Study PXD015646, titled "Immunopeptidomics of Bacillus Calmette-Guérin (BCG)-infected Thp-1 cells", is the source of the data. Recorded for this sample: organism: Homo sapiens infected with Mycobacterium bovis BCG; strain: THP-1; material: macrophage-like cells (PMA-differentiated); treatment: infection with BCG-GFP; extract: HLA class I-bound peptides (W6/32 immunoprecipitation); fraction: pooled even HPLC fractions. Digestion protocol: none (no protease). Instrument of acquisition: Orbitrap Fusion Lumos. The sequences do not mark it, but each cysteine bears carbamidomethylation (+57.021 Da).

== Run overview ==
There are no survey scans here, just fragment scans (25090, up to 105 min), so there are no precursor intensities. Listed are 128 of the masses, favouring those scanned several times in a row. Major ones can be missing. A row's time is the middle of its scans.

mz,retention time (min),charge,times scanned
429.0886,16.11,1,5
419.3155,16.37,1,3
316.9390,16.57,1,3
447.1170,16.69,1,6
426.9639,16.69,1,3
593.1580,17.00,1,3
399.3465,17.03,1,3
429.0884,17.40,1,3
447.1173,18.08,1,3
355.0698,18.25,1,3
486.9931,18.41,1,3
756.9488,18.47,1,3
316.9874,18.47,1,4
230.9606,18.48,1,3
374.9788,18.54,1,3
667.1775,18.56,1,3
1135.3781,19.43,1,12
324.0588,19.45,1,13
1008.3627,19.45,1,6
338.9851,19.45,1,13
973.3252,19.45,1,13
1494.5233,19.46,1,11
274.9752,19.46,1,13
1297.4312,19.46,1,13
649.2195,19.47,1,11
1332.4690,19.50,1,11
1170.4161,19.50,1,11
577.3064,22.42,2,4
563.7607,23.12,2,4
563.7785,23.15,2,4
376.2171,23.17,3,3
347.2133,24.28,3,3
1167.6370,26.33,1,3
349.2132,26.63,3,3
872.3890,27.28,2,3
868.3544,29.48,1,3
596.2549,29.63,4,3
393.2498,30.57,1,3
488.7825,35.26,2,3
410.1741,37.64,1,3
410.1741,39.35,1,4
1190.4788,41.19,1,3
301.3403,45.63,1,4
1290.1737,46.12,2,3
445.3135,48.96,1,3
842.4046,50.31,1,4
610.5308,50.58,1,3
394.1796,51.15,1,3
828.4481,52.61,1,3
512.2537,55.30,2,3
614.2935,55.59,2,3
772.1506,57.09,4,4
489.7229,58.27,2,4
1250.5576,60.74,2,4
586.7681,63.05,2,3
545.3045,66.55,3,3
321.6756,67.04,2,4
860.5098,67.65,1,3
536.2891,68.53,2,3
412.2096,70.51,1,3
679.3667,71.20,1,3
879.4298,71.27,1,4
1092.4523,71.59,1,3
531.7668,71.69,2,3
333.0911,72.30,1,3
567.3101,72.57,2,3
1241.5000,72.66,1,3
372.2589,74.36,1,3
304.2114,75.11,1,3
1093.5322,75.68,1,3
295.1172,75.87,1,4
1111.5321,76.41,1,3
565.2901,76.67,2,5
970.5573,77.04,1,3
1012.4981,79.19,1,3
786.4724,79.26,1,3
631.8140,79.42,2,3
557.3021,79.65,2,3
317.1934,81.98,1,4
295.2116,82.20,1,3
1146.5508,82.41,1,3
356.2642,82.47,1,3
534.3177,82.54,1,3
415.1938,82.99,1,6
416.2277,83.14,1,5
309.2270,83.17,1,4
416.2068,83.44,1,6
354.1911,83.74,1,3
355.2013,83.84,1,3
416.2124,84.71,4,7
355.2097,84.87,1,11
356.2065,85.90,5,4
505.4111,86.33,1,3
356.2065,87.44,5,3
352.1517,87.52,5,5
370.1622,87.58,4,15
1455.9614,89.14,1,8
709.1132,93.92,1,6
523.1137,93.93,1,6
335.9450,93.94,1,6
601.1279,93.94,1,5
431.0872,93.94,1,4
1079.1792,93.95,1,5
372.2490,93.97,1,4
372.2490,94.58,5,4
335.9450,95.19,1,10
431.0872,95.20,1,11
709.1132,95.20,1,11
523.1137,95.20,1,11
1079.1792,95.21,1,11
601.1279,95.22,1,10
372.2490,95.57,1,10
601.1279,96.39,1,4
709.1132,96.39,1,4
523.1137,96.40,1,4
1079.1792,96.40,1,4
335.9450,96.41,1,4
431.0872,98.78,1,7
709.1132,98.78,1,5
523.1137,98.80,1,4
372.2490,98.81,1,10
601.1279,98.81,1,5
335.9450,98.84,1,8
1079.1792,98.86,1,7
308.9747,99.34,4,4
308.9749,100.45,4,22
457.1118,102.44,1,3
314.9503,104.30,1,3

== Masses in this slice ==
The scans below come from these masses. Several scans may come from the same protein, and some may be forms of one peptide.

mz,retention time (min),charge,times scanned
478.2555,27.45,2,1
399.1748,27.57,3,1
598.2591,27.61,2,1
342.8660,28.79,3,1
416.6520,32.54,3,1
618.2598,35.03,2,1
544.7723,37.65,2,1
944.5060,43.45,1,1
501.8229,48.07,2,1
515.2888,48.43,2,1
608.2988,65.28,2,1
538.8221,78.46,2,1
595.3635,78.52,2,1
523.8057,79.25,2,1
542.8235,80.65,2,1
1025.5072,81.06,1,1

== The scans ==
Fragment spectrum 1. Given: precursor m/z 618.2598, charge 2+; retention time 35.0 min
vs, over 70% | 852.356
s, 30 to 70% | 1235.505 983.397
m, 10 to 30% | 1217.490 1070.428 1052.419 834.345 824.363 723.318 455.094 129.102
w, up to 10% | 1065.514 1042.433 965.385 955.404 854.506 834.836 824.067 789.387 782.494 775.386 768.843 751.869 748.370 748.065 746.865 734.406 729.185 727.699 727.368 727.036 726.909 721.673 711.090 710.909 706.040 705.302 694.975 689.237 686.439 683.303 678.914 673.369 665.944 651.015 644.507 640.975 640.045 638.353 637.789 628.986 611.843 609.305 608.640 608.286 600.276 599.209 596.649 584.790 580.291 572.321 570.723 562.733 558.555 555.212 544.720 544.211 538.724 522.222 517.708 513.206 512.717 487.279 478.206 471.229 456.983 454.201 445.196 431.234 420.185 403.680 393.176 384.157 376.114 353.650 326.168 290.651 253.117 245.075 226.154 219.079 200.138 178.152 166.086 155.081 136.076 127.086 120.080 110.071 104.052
Annotated peaks: 166.09 y(1) +F, 253.12 y(2) +S, 384.16 y(3) +M, 471.23 b(4), 608.29 b(5) +H, 723.32 b(6) +D, 852.36 b(7) +E, 983.40 b(8) +M, 1070.43 b(9) +S, 454.20 b(4)-NH3, 705.30 b(6)-H2O, 353.65 b(6)-NH3^2, 834.35 b(7)-H2O, 965.39 b(8)-H2O, 1052.42 b(9)-H2O, 580.29 a(5), 824.36 a(7), 955.40 a(8), 1042.43 a(9), 1235.51 p, 219.08 internal-MS, 245.08 internal-DE, 376.11 internal-DEM, 104.05 M immonium, 110.07 H immonium, 120.08 F immonium
Candidates, best first: {"EARNHDEMSF": "99%"}

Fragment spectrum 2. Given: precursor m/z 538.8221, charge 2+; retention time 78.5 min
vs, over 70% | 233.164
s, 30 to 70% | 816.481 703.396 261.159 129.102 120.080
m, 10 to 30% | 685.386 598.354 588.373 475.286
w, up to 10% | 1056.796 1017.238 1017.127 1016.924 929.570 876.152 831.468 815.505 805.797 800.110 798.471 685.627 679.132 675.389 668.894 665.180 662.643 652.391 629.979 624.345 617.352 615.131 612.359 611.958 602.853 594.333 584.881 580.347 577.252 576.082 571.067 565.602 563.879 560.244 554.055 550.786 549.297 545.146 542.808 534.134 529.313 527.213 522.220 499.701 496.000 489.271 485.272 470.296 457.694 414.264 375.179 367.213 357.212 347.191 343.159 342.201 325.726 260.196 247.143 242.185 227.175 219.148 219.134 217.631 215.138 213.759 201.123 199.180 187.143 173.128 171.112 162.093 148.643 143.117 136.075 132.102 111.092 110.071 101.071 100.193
Annotated peaks: 132.10 y(1) +L, 219.13 y(2) +S, 347.19 y(3) +Q, 475.29 y(4) +K, 588.37 y(5) +L, 703.40 y(6) +D, 816.48 y(7) +L, 929.57 y(8) +L, 261.16 b(2) +FL, 489.27 b(4) +LD, 201.12 y(2)-H2O, 685.39 y(6)-H2O, 798.47 y(7)-H2O, 357.21 b(6)-NH3^2, 233.16 a(2), 199.18 internal-LL-CO, 227.18 internal-LL, 242.19 internal-LK, 342.20 internal-LLD, 470.30 internal-LDLK, 485.27 internal-DLKQ, 101.07 Q immonium, 120.08 F immonium
Candidates, best first: {"FLLDLKQSL": "99%"}

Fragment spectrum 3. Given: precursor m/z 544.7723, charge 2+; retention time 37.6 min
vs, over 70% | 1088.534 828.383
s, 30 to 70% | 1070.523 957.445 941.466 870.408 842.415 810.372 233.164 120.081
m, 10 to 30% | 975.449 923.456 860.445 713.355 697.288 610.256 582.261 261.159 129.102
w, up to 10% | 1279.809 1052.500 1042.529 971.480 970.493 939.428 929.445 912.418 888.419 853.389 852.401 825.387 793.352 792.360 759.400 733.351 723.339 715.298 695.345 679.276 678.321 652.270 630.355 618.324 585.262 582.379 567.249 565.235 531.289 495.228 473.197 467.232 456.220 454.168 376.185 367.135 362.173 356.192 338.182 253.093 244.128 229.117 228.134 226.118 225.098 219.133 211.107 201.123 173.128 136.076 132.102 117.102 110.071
Annotated peaks: 132.10 y(1) +L, 219.13 y(2) +S, 356.19 y(3) +H, 585.26 y(5) +ND, 713.36 y(6) +K, 828.38 y(7) +D, 941.47 y(8) +L, 261.16 b(2) +FL, 376.19 b(3) +D, 618.32 b(5) +KN, 733.35 b(6) +D, 870.41 b(7) +H, 957.45 b(8) +S, 201.12 y(2)-H2O, 338.18 y(3)-H2O, 567.25 y(5)-H2O, 695.35 y(6)-H2O, 810.37 y(7)-H2O, 923.46 y(8)-H2O, 244.13 b(4)-NH3^2, 852.40 b(7)-H2O, 853.39 b(7)-NH3, 939.43 b(8)-H2O, 233.16 a(2), 842.42 a(7), 929.45 a(8), 1088.53 p, 225.10 internal-HS, 229.12 internal-LD, 253.09 internal-DH, 367.14 internal-NDH, 454.17 internal-NDHS, 473.20 internal-DKND, 495.23 internal-KNDH, 110.07 H immonium, 120.08 F immonium
Candidates, best first: {"FLDKNDHSL": "99%"}

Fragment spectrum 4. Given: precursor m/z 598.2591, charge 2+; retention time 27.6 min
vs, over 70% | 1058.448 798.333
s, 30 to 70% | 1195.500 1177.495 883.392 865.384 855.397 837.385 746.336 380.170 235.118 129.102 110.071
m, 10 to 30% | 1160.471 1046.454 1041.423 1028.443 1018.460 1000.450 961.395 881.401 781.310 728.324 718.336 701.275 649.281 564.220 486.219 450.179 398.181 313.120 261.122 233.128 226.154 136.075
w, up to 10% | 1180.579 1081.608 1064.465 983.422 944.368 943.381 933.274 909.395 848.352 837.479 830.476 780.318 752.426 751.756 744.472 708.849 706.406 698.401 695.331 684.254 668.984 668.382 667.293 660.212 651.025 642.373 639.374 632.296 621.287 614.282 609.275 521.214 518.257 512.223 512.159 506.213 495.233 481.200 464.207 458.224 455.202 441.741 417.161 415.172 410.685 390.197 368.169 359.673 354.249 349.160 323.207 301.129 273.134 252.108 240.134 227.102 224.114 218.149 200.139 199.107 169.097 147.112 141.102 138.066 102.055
Annotated peaks: 313.12 y(2) +YM, 450.18 y(3) +H, 564.22 y(4) +N, 701.28 y(5) +H, 798.33 y(6) +P, 961.40 y(7) +Y, 481.20 y(7)^2, 1058.45 y(8) +P, 235.12 b(2) +HP, 398.18 b(3) +Y, 495.23 b(4) +P, 632.30 b(5) +H, 746.34 b(6) +N, 883.39 b(7) +H, 1046.45 b(8) +Y, 684.25 y(5)-NH3, 781.31 y(6)-NH3, 944.37 y(7)-NH3, 1041.42 y(8)-NH3, 521.21 y(8)-NH3^2, 380.17 b(3)-H2O, 614.28 b(5)-H2O, 728.32 b(6)-H2O, 865.38 b(7)-H2O, 1028.44 b(8)-H2O, 718.34 a(6), 855.40 a(7), 1018.46 a(8), 1195.50 p, 224.11 internal-HN-CO, 233.13 internal-PY-CO, 252.11 internal-HN, 261.12 internal-PY, 273.13 internal-HY-CO, 301.13 internal-HY, 349.16 internal-PHN, 415.17 internal-NHY, 486.22 internal-PHNH, 512.22 internal-YPHN, 609.28 internal-PYPHN, 649.28 internal-PHNHY, 110.07 H immonium, 136.08 Y immonium
Candidates, best first: {"HPYPHNHYM": "99%"}

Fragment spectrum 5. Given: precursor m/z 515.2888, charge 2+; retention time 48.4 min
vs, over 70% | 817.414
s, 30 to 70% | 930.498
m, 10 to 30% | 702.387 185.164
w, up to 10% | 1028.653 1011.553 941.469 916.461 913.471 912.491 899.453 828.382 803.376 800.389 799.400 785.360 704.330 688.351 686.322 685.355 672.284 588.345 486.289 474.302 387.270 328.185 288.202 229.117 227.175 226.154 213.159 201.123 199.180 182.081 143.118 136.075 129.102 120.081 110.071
Annotated peaks: 288.20 y(2) +RL, 387.27 y(3) +V, 474.30 y(4) +S, 588.35 y(5) +N, 702.39 y(6) +N, 817.41 y(7) +D, 930.50 y(8) +L, 213.16 b(2) +VL, 328.19 b(3) +D, 685.36 y(6)-NH3, 799.40 y(7)-H2O, 800.39 y(7)-NH3, 912.49 y(8)-H2O, 913.47 y(8)-NH3, 185.16 a(2), 201.12 internal-LD-CO, 229.12 internal-LD
Candidates, best first: {"VLDNNSVRL": "99%"}

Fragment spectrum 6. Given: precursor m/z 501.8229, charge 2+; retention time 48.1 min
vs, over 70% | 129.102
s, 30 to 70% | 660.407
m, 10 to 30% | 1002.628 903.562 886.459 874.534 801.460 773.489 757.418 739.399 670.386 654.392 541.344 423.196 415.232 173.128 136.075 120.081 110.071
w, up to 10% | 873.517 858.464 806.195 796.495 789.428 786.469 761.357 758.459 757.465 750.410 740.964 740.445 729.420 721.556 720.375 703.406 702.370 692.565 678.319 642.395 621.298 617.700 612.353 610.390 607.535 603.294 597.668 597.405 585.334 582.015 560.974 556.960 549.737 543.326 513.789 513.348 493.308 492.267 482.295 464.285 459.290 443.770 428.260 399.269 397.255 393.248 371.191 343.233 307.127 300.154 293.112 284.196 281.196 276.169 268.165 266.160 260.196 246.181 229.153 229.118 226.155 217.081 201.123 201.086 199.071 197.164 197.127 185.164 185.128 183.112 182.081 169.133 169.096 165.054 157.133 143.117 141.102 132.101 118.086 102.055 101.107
Annotated peaks: 118.09 y(1) +V, 246.18 y(2) +K, 393.25 y(3) +F, 464.29 y(4) +A, 660.41 y(6) +PV, 773.49 y(7) +L, 874.53 y(8) +T, 343.23 b(3) +KTL, 610.39 b(6) +PVA, 757.47 b(7) +F, 229.15 y(2)-NH3, 101.11 a(1), 493.31 p-NH3^2, 1002.63 p, 120.08 F immonium
Candidates, best first: {"KTLPVAFKV": "99%"}

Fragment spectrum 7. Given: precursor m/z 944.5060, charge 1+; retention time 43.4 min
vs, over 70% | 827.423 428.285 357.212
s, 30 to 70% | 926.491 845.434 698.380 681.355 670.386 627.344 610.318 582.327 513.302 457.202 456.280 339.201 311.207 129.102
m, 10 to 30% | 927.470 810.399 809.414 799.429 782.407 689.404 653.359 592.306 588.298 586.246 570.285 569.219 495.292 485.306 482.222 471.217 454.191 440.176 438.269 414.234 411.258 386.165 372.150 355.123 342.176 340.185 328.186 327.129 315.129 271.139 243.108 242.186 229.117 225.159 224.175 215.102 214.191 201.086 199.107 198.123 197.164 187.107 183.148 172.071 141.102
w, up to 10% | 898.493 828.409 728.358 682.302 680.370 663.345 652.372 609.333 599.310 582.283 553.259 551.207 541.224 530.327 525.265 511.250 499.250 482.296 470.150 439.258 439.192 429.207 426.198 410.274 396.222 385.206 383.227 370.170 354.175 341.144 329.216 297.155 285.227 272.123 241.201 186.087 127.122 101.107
Annotated peaks: 588.30 y(6), 242.19 b(2) +KL, 357.21 b(3) +D, 456.28 b(4) +V, 513.30 b(5) +G, 627.34 b(6) +N, 698.38 b(7) +A, 827.42 b(8) +E, 229.12 y(2)-H2O, 471.22 y(5)-H2O, 570.29 y(6)-H2O, 438.27 b(4)-H2O, 439.26 b(4)-NH3, 495.29 b(5)-H2O, 609.33 b(6)-H2O, 610.32 b(6)-NH3, 680.37 b(7)-H2O, 681.36 b(7)-NH3, 809.41 b(8)-H2O, 810.40 b(8)-NH3, 101.11 a(1), 214.19 a(2), 329.22 a(3), 428.29 a(4), 485.31 a(5), 670.39 a(7), 799.43 a(8), 926.49 p-H2O, 927.47 p-NH3, 243.11 internal-GNA, 271.14 internal-VGN, 272.12 internal-DVG, 315.13 internal-NAE, 328.19 internal-LDV, 342.18 internal-VGNA, 372.15 internal-GNAE, 385.21 internal-LDVG, 386.17 internal-DVGN
Candidates, best first: {"KLDVGNAEV": "99%"}

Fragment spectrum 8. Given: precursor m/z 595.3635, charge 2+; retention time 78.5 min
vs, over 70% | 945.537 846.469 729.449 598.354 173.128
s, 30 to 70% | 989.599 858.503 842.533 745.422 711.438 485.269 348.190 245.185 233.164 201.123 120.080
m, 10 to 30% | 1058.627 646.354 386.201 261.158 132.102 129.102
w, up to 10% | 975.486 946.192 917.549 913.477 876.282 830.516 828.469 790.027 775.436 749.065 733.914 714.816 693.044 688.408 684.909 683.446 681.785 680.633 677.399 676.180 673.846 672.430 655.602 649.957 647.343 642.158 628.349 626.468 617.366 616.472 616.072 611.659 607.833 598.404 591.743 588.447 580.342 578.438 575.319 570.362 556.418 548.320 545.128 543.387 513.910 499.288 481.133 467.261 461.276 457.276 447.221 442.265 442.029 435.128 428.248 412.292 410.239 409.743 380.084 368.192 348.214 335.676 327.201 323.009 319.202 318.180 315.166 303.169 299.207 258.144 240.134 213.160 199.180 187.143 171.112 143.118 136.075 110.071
Annotated peaks: 132.10 y(1) +L, 245.19 y(2) +L, 543.39 y(5) +KAV, 672.43 y(6) +E, 729.45 y(7) +G, 842.53 y(8) +I, 989.60 y(9) +F, 201.12 b(2) +SL, 348.19 b(3) +F, 461.28 b(4) +I, 647.34 b(6) +GE, 775.44 b(7) +K, 846.47 b(8) +A, 945.54 b(9) +V, 1058.63 b(10) +L, 711.44 y(7)-H2O, 828.47 b(8)-H2O, 173.13 a(2), 917.55 a(9), 143.12 internal-IG-CO, 171.11 internal-IG, 213.16 internal-VL, 233.16 internal-LF-CO, 240.13 internal-EK-H2O, 258.14 internal-EK, 261.16 internal-LF, 299.21 internal-KAV, 315.17 internal-GEK, 318.18 internal-FIG, 386.20 internal-GEKA, 412.29 internal-KAVL, 428.25 internal-IGEK, 447.22 internal-FIGE, 120.08 F immonium
Candidates, best first: {"SLFIGEKAVLL": "99%"}

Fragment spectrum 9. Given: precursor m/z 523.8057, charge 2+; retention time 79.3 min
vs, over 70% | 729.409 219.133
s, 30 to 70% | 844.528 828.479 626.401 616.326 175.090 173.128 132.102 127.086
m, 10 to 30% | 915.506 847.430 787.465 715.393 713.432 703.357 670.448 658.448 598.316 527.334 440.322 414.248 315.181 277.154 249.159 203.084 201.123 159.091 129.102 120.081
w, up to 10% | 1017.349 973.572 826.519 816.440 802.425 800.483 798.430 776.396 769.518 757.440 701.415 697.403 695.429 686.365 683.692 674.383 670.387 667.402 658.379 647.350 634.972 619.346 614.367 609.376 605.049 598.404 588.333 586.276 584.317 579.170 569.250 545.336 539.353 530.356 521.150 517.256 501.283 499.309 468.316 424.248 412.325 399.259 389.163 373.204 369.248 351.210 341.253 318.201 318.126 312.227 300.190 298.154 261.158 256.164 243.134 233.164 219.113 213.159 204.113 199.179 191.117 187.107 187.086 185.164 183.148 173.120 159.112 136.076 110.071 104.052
Annotated peaks: 132.10 y(1) +L, 219.13 y(2) +S, 318.20 y(3) +V, 530.36 y(5) +VI, 658.45 y(6) +K, 844.53 y(7) +W, 203.08 b(2) +AM, 389.16 b(3) +W, 517.26 b(4) +K, 616.33 b(5) +V, 729.41 b(6) +I, 828.48 b(7) +V, 915.51 b(8) +S, 201.12 y(2)-H2O, 300.19 y(3)-H2O, 826.52 y(7)-H2O, 598.32 b(5)-H2O, 175.09 a(2), 588.33 a(5), 701.42 a(6), 800.48 a(7), 159.11 internal-VS-CO, 185.16 internal-VI-CO, 187.11 internal-VS, 213.16 internal-VI, 312.23 internal-VIV, 315.18 internal-WK, 318.13 internal-MW, 341.25 internal-KVI, 399.26 internal-VIVS, 414.25 internal-WKV, 440.32 internal-KVIV, 527.33 internal-WKVI, 104.05 M immonium, 159.09 W immonium
Candidates, best first: {"AMWKVIVSL": "99%"}

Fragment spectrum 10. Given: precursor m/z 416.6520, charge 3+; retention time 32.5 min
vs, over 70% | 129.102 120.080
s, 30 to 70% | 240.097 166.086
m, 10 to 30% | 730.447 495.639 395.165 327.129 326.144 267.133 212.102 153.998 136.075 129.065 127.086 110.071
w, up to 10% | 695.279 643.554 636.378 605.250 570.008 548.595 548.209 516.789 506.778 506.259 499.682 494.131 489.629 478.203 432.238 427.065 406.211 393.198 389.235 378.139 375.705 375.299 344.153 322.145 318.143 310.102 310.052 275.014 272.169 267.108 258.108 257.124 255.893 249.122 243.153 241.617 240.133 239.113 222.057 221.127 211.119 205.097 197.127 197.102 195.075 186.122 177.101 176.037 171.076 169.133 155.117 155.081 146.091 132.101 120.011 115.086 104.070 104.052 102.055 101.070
Annotated peaks: -
Candidates, best first: unidentified

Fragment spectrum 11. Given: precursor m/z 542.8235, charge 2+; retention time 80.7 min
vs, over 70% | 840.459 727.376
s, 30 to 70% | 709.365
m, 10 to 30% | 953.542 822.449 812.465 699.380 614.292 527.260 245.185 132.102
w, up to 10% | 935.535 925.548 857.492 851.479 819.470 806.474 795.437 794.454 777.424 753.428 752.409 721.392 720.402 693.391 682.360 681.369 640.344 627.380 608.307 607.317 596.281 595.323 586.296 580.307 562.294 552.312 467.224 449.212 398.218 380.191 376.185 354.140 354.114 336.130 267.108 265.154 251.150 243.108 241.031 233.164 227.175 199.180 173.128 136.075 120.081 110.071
Annotated peaks: 132.10 y(1) +L, 245.19 y(2) +L, 398.22 b(3) +FLH, 527.26 b(4) +E, 614.29 b(5) +S, 727.38 b(6) +L, 840.46 b(7) +I, 953.54 b(8) +L, 227.18 y(2)-H2O, 806.47 y(7)-H2O, 596.28 b(5)-H2O, 709.37 b(6)-H2O, 822.45 b(7)-H2O, 935.54 b(8)-H2O, 233.16 a(2), 586.30 a(5), 699.38 a(6), 812.47 a(7), 925.55 a(8), 251.15 internal-LH, 267.11 internal-HE, 336.13 internal-HES-H2O, 354.14 internal-HES, 380.19 internal-LHE, 467.22 internal-LHES, 110.07 H immonium, 120.08 F immonium
Candidates, best first: {"FLHESLILL": "95%"}

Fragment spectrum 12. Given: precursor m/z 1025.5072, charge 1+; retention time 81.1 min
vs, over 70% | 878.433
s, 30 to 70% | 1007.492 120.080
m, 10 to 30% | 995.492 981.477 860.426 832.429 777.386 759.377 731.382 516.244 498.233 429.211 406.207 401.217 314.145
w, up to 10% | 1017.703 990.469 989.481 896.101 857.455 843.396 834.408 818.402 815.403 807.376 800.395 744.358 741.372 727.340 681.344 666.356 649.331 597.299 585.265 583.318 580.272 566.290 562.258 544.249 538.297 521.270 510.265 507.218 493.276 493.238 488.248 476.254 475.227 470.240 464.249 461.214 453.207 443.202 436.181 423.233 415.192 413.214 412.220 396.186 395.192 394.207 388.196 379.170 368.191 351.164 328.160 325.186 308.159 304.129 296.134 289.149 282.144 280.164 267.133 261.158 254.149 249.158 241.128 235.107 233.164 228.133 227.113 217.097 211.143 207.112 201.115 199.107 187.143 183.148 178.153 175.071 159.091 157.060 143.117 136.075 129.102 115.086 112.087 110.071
Annotated peaks: 267.13 y(2) +TF, 423.23 y(3) +R, 510.27 y(4) +S, 597.30 y(5) +S, 744.36 y(6) +F, 857.46 y(7) +I, 282.14 b(3) +(-17.03)-QGI, 429.21 b(4) +F, 516.24 b(5) +S, 759.38 b(7) +SR, 860.43 b(8) +T, 493.24 y(4)-NH3, 580.27 y(5)-NH3, 727.34 y(6)-NH3, 498.23 b(5)-H2O, 585.27 b(6)-H2O, 741.37 b(7)-H2O, 843.40 b(8)-NH3, 254.15 a(3), 401.22 a(4), 488.25 a(5), 731.38 a(7), 832.43 a(8), 1007.49 p-H2O, 112.09 R-NH3 immonium, 120.08 F immonium
Candidates, best first: {"(-17.03)-QGIFSSRTF": "99%"}

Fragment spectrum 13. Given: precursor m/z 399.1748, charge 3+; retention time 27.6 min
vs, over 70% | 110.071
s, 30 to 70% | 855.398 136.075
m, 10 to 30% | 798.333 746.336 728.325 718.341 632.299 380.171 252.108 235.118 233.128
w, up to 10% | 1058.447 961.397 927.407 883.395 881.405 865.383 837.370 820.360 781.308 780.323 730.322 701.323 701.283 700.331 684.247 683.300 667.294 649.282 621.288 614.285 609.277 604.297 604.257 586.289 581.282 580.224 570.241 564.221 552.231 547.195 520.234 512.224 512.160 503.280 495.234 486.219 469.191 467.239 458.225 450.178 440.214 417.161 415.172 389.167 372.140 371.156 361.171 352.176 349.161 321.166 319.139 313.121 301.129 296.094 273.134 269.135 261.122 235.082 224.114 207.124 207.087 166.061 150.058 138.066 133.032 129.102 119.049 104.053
Same neutral mass as scan 4, at another charge and at about the same time. Recurring here: that scan's b(7), y(2), y(3), y(4), y(5), y(6), y(7) and y(8).
Annotated peaks: 150.06 y(1) +M, 313.12 y(2) +Y, 450.18 y(3) +H, 564.22 y(4) +N, 701.28 y(5) +H, 798.33 y(6) +P, 961.40 y(7) +Y, 1058.45 y(8) +P, 235.12 b(2) +HP, 495.23 b(4) +YP, 632.30 b(5) +H, 746.34 b(6) +N, 883.40 b(7) +H, 547.20 y(4)-NH3, 684.25 y(5)-NH3, 781.31 y(6)-NH3, 380.17 b(3)-H2O, 614.29 b(5)-H2O, 728.33 b(6)-H2O, 865.38 b(7)-H2O, 207.12 a(2), 467.24 a(4), 604.30 a(5), 718.34 a(6), 855.40 a(7), 224.11 internal-HN-CO, 233.13 internal-PY-CO, 252.11 internal-HN, 261.12 internal-PY, 273.13 internal-HY-CO, 301.13 internal-HY, 349.16 internal-PHN, 389.17 internal-HNH, 415.17 internal-NHY, 486.22 internal-PHNH, 512.22 internal-YPHN, 552.23 internal-HNHY, 609.28 internal-PYPHN, 649.28 internal-PHNHY, 104.05 M immonium, 110.07 H immonium, 136.08 Y immonium
Candidates, best first: {"HPYPHNHYM": "99%"}

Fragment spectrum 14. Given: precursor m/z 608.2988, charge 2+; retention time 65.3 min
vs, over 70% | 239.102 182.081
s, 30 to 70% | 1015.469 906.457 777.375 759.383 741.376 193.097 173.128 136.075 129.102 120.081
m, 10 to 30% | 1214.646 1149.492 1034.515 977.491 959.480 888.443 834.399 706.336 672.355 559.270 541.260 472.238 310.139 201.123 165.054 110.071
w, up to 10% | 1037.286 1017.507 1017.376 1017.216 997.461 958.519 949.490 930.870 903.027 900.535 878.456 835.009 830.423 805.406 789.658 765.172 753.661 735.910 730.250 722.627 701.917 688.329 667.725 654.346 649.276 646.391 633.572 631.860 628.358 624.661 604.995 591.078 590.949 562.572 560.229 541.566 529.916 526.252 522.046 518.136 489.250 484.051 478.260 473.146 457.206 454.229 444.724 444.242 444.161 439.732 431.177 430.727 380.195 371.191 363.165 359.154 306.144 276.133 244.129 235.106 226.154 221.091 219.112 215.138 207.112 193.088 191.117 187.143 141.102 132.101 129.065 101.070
Annotated peaks: 182.08 y(1) +Y, 239.10 y(2) +G, 310.14 y(3) +A, 457.21 y(4) +F, 1015.47 y(9), 201.12 b(2) +TV, 444.24 b(4) +KD, 559.27 b(5) +D, 672.36 b(6) +L, 759.38 b(7) +S, 380.20 b(7)^2, 906.46 b(8) +F, 977.49 b(9) +A, 489.25 b(9)^2, 1034.52 b(10) +G, 221.09 y(2)-H2O, 997.46 y(9)-H2O, 541.26 b(5)-H2O, 654.35 b(6)-H2O, 741.38 b(7)-H2O, 371.19 b(7)-H2O^2, 888.44 b(8)-H2O, 444.72 b(8)-H2O^2, 959.48 b(9)-H2O, 173.13 a(2), 878.46 a(8), 949.49 a(9), 101.07 internal-AG-CO, 129.07 internal-AG, 191.12 internal-FA-CO, 207.11 internal-SF-CO, 219.11 internal-FA, 235.11 internal-SF, 244.13 internal-KD, 276.13 internal-FAG, 306.14 internal-SFA, 359.15 internal-KDD, 363.17 internal-SFAG, 431.18 internal-DDLS, 472.24 internal-KDDL, 120.08 F immonium, 136.08 Y immonium
Candidates, best first: {"TVKDDLSFAGY": "99%"}

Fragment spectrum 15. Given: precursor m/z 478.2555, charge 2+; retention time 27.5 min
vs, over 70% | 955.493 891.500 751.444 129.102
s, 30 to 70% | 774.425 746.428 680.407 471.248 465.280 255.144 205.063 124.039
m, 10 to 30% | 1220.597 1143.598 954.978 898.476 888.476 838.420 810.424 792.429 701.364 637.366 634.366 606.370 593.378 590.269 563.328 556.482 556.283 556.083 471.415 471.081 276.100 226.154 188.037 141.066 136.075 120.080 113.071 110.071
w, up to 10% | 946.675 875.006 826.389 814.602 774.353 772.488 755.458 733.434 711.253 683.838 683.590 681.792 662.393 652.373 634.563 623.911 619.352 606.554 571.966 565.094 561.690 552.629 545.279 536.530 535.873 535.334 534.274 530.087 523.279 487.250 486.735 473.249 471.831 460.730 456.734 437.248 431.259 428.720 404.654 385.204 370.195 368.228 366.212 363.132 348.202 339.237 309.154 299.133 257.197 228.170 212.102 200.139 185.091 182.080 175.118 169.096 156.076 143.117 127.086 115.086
Annotated peaks: 255.14 y(2) +HV, 368.23 y(3) +L, 465.28 y(4) +P, 593.38 y(5) +K, 680.41 y(6) +S, 751.44 y(7) +A, 898.48 y(8) +M(+15.99), 205.06 b(2) +GM(+15.99), 276.10 b(3) +A, 363.13 b(4) +S, 701.36 b(7) +KPL, 838.42 b(8) +H, 662.39 y(6)-H2O, 733.43 y(7)-H2O, 141.07 b(2)-CH4SO, 212.10 b(3)-CH4SO, 299.13 b(4)-CH4SO, 637.37 b(7)-CH4SO, 774.43 b(8)-CH4SO, 810.42 a(8), 955.49 p, 339.24 internal-KPL, 348.20 internal-PLH, 110.07 H immonium
Candidates, best first: {"GM(+15.99)ASKPLHV": "99%"}

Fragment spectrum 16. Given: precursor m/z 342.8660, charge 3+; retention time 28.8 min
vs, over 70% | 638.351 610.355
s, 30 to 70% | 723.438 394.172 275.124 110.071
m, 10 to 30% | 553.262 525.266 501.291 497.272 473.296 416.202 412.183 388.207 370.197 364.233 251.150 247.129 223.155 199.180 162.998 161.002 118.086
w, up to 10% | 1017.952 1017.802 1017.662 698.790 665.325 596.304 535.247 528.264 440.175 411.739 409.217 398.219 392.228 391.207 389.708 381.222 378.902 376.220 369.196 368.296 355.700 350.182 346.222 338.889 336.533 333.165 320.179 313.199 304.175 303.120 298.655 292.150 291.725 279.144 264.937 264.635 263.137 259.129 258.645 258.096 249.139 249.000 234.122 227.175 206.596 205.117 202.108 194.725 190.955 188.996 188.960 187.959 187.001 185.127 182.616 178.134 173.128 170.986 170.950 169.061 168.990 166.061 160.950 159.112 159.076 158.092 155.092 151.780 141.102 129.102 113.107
Annotated peaks: 118.09 y(1) +V, 205.12 y(2) +S, 227.18 b(2) +IL, 364.23 b(3) +H, 501.29 b(4) +H, 251.15 b(4)^2, 638.35 b(5) +H, 376.22 b(6)^2 +I, 411.74 b(7)^2 +A, 346.22 b(3)-H2O, 199.18 a(2), 473.30 a(4), 610.36 a(5), 388.21 internal-LHH, 409.22 internal-HIAS, 412.18 internal-HHH, 525.27 internal-LHHH, 110.07 H immonium
Candidates, best first: {"ILHHHIASV": "99%"}

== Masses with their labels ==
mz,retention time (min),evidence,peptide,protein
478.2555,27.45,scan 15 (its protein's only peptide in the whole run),GM(+15.99)ASKPLHV,NAB1 (rests on one peptide)
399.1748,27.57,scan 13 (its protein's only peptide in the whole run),HPYPHNHYM,CITED2 (rests on one peptide)
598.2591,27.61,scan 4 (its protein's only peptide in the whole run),HPYPHNHYM,CITED2 (rests on one peptide)
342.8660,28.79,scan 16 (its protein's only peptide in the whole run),ILHHHIASV,MTMR6 (rests on one peptide)
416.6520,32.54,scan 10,unknown,-
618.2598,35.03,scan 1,EARNHDEMSF,ITSN2
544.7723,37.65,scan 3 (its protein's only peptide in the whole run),FLDKNDHSL,CIT (rests on one peptide)
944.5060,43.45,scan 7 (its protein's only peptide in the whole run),KLDVGNAEV,BCAP31 (rests on one peptide)
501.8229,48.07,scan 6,KTLPVAFKV,RUNX2 (or a close relative)
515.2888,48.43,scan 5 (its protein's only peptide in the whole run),VLDNNSVRL,MUL1 (rests on one peptide)
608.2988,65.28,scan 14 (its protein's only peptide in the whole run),TVKDDLSFAGY,TWF2 (rests on one peptide)
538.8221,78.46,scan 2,FLLDLKQSL,BLTP3B
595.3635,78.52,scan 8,SLFIGEKAVLL,RBM34
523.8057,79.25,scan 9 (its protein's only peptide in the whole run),AMWKVIVSL,CPVL (rests on one peptide)
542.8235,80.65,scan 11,FLHESLILL,BLTP3B
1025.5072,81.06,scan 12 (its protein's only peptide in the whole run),(-17.03)-QGIFSSRTF,SCAMP2 (rests on one peptide)

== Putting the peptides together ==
- Scans 2 and 11: 2 peptides of Bridge-like lipid transfer protein family member 3B (BLTP3B, A0JNW5, Homo sapiens). These scans cover residues 544-552 and 829-837 of its 1464 residues.